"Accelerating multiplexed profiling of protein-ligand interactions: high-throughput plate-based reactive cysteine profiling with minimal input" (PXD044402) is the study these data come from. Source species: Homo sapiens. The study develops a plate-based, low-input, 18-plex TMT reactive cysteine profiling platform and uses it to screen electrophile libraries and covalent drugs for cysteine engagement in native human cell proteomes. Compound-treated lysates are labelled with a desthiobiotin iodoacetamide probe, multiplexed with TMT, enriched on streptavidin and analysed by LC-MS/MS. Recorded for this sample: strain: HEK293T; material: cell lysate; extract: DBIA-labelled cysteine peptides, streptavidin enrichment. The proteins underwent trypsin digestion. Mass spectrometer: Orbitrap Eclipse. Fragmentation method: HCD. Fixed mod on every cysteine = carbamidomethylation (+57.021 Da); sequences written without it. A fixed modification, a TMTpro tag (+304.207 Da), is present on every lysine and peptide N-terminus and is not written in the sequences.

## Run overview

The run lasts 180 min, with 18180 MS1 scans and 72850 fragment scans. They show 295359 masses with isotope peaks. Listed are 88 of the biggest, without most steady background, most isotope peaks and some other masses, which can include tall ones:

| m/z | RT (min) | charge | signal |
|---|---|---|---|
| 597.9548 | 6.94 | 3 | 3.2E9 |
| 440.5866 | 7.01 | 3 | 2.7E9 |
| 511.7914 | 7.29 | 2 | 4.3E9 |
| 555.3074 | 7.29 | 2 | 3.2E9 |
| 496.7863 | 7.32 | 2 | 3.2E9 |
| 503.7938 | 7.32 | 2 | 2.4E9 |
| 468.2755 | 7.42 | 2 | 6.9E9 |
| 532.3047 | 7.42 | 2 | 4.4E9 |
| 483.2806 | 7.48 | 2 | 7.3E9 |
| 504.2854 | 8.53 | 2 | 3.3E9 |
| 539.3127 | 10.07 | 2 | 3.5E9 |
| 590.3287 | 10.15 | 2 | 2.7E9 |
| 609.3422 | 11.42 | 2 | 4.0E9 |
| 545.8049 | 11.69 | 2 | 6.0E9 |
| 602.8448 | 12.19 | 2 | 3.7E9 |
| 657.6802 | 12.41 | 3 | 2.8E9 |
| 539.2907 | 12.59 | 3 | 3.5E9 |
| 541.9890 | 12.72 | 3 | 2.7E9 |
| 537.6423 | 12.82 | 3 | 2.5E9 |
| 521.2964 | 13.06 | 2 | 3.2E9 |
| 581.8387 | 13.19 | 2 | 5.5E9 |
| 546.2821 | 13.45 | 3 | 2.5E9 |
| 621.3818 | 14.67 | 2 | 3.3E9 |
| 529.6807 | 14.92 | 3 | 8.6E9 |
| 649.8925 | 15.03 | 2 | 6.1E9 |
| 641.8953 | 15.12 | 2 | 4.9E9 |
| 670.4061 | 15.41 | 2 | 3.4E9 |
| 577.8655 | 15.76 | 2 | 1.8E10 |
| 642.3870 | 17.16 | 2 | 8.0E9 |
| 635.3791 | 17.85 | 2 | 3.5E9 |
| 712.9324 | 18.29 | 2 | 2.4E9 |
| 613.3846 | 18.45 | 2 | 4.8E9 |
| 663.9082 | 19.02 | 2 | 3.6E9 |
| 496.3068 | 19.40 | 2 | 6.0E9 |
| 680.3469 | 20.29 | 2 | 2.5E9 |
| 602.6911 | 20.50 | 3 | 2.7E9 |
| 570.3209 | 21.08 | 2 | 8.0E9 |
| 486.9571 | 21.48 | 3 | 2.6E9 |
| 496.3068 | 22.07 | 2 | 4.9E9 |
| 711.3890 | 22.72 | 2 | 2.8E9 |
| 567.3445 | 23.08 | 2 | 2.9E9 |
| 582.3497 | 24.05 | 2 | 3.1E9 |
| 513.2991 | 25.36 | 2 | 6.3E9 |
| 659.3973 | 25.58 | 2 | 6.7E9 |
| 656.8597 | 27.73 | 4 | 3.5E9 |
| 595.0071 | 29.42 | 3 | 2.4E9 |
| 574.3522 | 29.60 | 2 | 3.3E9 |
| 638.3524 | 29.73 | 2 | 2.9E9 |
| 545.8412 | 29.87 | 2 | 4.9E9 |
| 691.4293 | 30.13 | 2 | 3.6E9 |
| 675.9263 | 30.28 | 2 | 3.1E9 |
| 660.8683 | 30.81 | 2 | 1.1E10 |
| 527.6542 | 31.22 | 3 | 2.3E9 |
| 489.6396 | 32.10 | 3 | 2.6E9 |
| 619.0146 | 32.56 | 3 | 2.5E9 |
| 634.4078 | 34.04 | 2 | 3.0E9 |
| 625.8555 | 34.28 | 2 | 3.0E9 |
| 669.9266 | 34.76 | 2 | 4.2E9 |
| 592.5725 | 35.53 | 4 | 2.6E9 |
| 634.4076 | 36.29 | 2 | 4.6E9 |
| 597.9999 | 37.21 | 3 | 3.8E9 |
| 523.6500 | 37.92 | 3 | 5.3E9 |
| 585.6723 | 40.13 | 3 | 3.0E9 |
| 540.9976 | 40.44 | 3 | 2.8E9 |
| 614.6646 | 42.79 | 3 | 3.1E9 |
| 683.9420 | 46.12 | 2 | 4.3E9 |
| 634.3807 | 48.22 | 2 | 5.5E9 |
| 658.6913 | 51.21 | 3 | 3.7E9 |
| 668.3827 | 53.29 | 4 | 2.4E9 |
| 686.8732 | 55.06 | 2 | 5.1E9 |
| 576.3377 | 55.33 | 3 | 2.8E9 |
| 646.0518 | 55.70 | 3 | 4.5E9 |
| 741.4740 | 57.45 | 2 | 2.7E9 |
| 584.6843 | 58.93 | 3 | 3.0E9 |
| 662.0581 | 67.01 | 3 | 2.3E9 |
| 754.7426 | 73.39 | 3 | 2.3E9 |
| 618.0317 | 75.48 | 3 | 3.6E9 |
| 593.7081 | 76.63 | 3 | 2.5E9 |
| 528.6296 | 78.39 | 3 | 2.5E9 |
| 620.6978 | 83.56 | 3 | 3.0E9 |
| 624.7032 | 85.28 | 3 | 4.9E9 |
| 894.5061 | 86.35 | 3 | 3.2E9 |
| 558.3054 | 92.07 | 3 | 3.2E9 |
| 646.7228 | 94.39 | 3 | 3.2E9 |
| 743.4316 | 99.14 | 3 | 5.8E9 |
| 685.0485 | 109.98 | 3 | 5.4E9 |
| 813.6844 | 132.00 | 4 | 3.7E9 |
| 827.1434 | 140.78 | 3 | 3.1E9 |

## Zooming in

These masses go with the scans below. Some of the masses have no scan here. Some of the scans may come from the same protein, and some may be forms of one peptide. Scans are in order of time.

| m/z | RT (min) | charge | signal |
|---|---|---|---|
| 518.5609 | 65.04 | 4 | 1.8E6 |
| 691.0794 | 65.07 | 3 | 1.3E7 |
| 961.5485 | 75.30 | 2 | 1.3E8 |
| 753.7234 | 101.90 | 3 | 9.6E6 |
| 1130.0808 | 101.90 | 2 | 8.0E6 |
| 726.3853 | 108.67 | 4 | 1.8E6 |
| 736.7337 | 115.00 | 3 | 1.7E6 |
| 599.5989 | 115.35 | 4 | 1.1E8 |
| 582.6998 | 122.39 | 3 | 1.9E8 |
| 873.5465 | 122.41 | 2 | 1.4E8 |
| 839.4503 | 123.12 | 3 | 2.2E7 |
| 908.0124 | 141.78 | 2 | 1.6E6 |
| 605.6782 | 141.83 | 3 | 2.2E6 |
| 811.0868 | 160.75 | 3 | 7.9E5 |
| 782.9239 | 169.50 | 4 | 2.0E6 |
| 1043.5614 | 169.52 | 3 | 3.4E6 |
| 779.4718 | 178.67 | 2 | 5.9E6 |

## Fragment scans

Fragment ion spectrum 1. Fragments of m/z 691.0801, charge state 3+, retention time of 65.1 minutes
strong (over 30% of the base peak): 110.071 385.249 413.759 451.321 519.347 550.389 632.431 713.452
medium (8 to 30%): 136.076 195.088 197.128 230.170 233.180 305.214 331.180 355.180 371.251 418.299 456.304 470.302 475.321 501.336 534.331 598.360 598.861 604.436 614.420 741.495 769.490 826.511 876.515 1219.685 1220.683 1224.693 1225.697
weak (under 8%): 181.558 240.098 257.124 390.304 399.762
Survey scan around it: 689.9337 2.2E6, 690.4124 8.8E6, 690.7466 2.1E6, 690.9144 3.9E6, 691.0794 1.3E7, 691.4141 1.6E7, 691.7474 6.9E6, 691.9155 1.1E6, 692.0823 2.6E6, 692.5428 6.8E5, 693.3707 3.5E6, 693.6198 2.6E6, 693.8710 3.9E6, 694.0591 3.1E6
Annotation:
451.321,y1 +K
550.389,y2 +V
713.452,y3 +Y
876.515,y4 +Y
418.299,b1 +L
519.347,b2 +T
632.431,b3 +L
769.490,b4 +H
385.249,b4++
826.511,b5 +G
413.759,b5++
470.302,b6++ +L
534.331,b7++ +Q
598.360,b8++ +Q
501.336,b2-H2O
614.420,b3-H2O
390.304,a1
604.436,a3
741.495,a4
195.088,int(HG)
257.124,int(QQ)
110.071,imm. H
136.076,imm. Y
305.214,intact tag
598.861,b8++ isotope
Interpretation: LTLHGLQQYYVK
How sure: confident

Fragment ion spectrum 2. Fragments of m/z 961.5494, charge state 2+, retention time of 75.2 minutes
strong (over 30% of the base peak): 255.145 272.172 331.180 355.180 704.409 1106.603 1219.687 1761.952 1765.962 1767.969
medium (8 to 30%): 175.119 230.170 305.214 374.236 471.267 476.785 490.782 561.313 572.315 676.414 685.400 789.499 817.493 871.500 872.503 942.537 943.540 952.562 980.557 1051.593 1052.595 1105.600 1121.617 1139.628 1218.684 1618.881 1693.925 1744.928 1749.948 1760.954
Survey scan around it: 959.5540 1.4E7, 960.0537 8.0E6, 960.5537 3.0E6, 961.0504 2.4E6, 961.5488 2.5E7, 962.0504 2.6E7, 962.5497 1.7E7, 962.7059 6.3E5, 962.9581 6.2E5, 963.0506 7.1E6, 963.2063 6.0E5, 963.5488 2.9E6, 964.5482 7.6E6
Annotation:
175.119,y1 +R
272.172,y2 +P
942.537,y9
1105.600,y10 +Y
1218.684,y11 +L
704.409,b3 +HYV
817.493,b4 +L
980.557,b5 +Y
255.145,y2-NH3
676.414,a3
789.499,a4
952.562,a5
305.214,intact tag
943.540,y9 isotope
Interpretation: HYVLYGLVAAMQPR
How sure: tentative

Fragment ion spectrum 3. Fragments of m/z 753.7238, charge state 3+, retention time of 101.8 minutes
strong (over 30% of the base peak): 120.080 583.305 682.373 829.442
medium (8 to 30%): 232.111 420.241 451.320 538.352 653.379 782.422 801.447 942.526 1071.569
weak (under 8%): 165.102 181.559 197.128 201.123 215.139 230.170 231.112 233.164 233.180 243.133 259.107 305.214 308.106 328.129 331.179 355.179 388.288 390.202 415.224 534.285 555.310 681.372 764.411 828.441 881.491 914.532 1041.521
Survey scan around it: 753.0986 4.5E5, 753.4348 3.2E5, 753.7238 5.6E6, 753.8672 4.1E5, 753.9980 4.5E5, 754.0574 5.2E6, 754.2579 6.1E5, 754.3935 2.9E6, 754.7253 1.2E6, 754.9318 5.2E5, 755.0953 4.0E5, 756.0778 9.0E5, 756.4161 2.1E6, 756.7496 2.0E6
Annotation:
451.320,y1 +K
538.352,y2 +S
653.379,y3 +D
782.422,y4 +E
881.491,y5 +V
1041.521,y6 +C
420.241,b1 +D
583.305,b2 +Y
682.373,b3 +V
829.442,b4 +F
942.526,b5 +I
1071.569,b6 +E
764.411,y4-H2O
555.310,a2
801.447,a4
914.532,a5
215.139,int(IE-CO)
243.133,int(IE)
308.106,int(FC)
390.202,int(FIE)
120.080,imm. F
305.214,intact tag
Interpretation: DYVFIEFCVEDSK
How sure: confident

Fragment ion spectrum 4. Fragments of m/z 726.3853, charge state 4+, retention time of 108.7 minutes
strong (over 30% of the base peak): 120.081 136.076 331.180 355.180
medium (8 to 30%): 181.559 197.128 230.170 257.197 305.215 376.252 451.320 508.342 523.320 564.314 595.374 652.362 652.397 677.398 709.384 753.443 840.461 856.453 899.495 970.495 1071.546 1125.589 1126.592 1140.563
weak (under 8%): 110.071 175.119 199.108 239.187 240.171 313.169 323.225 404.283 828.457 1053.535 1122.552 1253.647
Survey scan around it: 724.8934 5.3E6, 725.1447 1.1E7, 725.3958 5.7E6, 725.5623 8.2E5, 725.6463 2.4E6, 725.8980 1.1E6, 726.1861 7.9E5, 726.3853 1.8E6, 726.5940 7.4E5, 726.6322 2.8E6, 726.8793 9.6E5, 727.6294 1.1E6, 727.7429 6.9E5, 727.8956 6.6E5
Annotation:
175.119,y1 +R
899.495,y8
1125.589,y10 +PE
404.283,b1 +V
564.314,b2 +C
677.398,b3 +L
840.461,b4 +Y
136.076,imm. Y
305.215,intact tag
1126.592,y10 isotope
Interpretation: VCLYLTSCVNYVPEPENSALLR picked at isotope +1
How sure: leaning

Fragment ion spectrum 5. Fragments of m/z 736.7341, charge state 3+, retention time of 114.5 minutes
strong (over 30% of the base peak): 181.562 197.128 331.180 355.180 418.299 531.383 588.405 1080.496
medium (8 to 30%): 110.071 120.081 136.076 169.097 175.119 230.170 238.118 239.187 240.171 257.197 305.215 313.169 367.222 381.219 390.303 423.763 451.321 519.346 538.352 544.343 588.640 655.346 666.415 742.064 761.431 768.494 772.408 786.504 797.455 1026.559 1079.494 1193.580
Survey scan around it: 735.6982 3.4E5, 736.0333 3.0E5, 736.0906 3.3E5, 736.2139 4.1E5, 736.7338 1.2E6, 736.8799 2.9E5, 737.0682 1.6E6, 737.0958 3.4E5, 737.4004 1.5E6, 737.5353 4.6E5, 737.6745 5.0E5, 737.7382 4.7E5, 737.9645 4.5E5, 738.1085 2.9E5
Annotation:
175.119,y1 +R
418.299,b1 +I
519.346,b2 +T
666.415,b3 +F
797.455,b4 +M
390.303,a1
110.071,imm. H
120.081,imm. F
305.215,intact tag
Interpretation: ITFMLDSAAMITVHTPR
How sure: fairly confident

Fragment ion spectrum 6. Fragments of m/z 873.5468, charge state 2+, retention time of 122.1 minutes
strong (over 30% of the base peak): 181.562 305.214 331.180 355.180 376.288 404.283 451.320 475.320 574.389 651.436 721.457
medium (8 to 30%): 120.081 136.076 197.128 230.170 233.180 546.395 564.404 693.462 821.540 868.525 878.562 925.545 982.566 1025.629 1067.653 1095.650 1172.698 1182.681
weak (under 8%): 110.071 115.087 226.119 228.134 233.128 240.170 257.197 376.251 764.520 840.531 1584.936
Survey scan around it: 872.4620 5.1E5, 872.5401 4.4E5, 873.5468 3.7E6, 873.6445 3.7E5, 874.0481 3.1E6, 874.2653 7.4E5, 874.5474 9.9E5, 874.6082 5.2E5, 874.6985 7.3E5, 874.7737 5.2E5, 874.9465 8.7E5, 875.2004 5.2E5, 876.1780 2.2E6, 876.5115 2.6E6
Annotation:
451.320,y1 +K
564.404,y2 +I
651.436,y3 +S
764.520,y4 +L
821.540,y5 +G
878.562,y6 +G
1025.629,y7 +F
1172.698,y8 +F
404.283,b1 +V
475.320,b2 +A
574.389,b3 +V
721.457,b4 +F
868.525,b5 +F
925.545,b6 +G
982.566,b7 +G
1095.650,b8 +L
1182.681,b9 +S
376.288,a1
546.395,a3
693.462,a4
840.531,a5
1067.653,a8
228.134,int(GGL)
120.081,imm. F
305.214,intact tag
Interpretation: VAVFFGGLSIK
How sure: confident

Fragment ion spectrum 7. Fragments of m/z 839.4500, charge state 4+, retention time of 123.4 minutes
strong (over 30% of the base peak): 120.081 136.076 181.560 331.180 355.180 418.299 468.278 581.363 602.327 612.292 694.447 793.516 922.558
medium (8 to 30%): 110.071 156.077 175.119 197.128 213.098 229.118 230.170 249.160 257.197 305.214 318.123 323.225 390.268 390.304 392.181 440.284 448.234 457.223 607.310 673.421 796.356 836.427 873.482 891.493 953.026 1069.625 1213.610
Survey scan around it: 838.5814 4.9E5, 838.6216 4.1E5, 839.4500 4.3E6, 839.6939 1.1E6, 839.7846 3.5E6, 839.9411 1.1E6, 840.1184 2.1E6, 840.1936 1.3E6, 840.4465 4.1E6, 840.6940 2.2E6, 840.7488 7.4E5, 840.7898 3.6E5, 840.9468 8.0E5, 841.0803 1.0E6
Annotation: nothing assigned
Interpretation: unassigned

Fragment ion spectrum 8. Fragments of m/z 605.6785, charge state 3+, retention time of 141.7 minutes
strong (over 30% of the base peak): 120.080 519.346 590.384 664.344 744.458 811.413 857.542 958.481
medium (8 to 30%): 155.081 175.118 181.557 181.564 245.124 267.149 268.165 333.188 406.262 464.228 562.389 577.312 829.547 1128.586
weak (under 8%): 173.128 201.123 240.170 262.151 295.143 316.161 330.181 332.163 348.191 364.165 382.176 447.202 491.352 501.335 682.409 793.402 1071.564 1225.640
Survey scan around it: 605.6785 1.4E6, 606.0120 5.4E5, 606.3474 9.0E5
Annotation:
175.118,y1 +R
262.151,y2 +S
333.188,y3 +A
464.228,y4 +M
577.312,y5 +L
664.344,y6 +S
811.413,y7 +F
958.481,y8 +F
1071.564,y9 +L
1128.586,y10 +G
1225.640,y11 +P
406.262,b1 +T
519.346,b2 +L
590.384,b3 +A
744.458,b5 +PG
857.542,b6 +L
245.124,y2-NH3
316.161,y3-NH3
447.202,y4-NH3
793.402,y7-H2O
501.335,b2-H2O
491.352,a2
562.389,a3
829.547,a6
155.081,int(PG)
173.128,int(SL-CO)
201.123,int(SL)
267.149,int(FF-CO)
268.165,int(PGL)
295.143,int(FF)
330.181,int(FSL-H2O)
332.163,int(SLM)
348.191,int(FSL)
364.165,int(FFS-H2O)
382.176,int(FFS)
120.080,imm. F
Interpretation: TLAPGLFFSLMASR
How sure: confident

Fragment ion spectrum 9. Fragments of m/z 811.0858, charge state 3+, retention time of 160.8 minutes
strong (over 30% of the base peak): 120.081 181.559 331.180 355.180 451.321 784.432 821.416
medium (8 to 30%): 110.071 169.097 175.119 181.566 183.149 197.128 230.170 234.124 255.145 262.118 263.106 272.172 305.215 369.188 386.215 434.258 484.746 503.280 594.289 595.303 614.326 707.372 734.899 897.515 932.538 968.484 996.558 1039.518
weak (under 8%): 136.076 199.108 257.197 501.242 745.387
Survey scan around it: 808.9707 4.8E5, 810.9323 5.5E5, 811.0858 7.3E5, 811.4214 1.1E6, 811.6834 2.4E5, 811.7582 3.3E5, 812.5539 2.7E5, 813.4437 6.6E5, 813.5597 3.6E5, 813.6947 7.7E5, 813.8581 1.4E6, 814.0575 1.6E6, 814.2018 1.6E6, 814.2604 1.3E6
Annotation:
175.119,y1 +R
272.172,y2 +P
386.215,y3 +N
501.242,y4 +D
614.326,y5 +L
784.432,y7 +GL
897.515,y8 +L
434.258,b1 +E
594.289,b2 +C
707.372,b3 +I
821.416,b4 +N
968.484,b5 +F
1039.518,b6 +A
255.145,y2-NH3
369.188,y3-NH3
234.124,int(NF-CO)
262.118,int(NF)
120.081,imm. F
305.215,intact tag
Interpretation: ECINFASFNFLGLLDNPR
How sure: confident

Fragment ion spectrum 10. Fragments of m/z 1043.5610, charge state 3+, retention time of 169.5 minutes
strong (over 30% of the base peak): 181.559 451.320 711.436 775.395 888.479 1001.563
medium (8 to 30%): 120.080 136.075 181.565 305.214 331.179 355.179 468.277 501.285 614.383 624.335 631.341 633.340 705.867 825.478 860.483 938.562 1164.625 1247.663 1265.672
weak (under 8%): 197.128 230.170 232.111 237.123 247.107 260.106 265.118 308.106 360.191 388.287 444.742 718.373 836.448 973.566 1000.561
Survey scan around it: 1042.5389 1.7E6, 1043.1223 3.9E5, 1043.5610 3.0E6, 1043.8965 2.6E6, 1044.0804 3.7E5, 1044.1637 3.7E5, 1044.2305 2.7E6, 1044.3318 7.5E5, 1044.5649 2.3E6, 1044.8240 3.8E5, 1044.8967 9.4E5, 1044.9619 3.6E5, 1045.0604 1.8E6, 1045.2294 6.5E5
Annotation:
451.320,y1 +K
614.383,y2 +Y
711.436,y3 +P
825.478,y4 +N
938.562,y5 +I
468.277,b1 +Y
631.341,b2 +Y
718.373,b3 +S
775.395,b4 +G
888.479,b5 +L
1001.563,b6 +I
1164.625,b7 +Y
1265.672,b8 +T
1247.663,b8-H2O
860.483,a5
973.566,a6
232.111,int(CV-CO)
237.123,int(YT-CO)
247.107,int(YT-H2O)
260.106,int(CV)
265.118,int(YT)
308.106,int(FC)
120.080,imm. F
136.075,imm. Y
305.214,intact tag
Interpretation: YYSGLIYTYSGLFCVVINPYK
How sure: confident

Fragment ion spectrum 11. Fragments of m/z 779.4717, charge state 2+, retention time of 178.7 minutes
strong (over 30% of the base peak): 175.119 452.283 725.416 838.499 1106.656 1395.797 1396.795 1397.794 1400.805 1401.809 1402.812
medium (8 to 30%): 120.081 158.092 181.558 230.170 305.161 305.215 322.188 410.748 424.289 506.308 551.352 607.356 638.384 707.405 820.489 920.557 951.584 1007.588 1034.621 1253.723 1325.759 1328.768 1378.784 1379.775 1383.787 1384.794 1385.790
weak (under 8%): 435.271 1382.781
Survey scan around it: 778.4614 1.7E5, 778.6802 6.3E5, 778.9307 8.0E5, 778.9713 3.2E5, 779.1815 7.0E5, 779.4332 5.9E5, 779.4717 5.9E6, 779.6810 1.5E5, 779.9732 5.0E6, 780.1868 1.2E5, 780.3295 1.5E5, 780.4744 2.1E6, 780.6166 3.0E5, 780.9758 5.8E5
Annotation:
175.119,y1 +R
322.188,y2 +F
435.271,y3 +L
506.308,y4 +A
607.356,y5 +T
920.557,y8 +SLL
1007.588,y9 +S
1106.656,y10 +V
452.283,b1 +F
551.352,b2 +V
638.384,b3 +S
725.416,b4 +S
838.499,b5 +L
951.584,b6 +L
158.092,y1-NH3
305.161,y2-NH3
707.405,b4-H2O
820.489,b5-H2O
1034.621,b7-H2O
424.289,a1
120.081,imm. F
305.215,intact tag
Interpretation: FVSSLLTALFR
How sure: confident

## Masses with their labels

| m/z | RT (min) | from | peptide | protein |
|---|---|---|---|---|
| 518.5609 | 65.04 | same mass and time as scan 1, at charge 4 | LTLHGLQQYYVK | DDX39B (or a close relative) |
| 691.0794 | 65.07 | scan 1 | LTLHGLQQYYVK | DDX39B (or a close relative) |
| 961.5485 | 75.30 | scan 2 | HYVLYGLVAAMQPR (uncertain) | PSMD2, if the peptide is right |
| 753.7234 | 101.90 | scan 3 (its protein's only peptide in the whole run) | DYVFIEFCVEDSK | PTGES3 (rests on one peptide) |
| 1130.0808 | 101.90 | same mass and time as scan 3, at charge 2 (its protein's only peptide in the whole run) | DYVFIEFCVEDSK | PTGES3 (rests on one peptide) |
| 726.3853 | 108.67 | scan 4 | VCLYLTSCVNYVPEPENSALLR picked at isotope +1 (uncertain) | PSMD2, if the peptide is right |
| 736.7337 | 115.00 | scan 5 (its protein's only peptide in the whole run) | ITFMLDSAAMITVHTPR | UBLCP1 (rests on one peptide) |
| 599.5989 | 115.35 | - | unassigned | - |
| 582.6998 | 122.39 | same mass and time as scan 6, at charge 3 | VAVFFGGLSIK | DDX39B |
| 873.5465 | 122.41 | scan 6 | VAVFFGGLSIK | DDX39B |
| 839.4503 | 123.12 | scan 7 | unassigned | - |
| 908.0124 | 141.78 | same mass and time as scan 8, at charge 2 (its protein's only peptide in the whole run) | TLAPGLFFSLMASR | DHRS7B (rests on one peptide) |
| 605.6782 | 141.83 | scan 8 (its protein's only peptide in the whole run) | TLAPGLFFSLMASR | DHRS7B (rests on one peptide) |
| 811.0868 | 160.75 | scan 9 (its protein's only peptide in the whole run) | ECINFASFNFLGLLDNPR | SPTLC1 (rests on one peptide) |
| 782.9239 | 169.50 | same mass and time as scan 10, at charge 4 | YYSGLIYTYSGLFCVVINPYK | MYH10 (or a close relative) |
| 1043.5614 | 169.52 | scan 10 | YYSGLIYTYSGLFCVVINPYK | MYH10 (or a close relative) |
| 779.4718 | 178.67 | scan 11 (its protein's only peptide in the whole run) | FVSSLLTALFR | FANCI (rests on one peptide) |

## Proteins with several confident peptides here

- Scans 1 and 6: 2 peptides of Spliceosome RNA helicase DDX39B (DDX39B, Q13838). These scans cover residues 145-155 and 257-268 of its 428 residues. 1 of the peptides could also come from a close relative.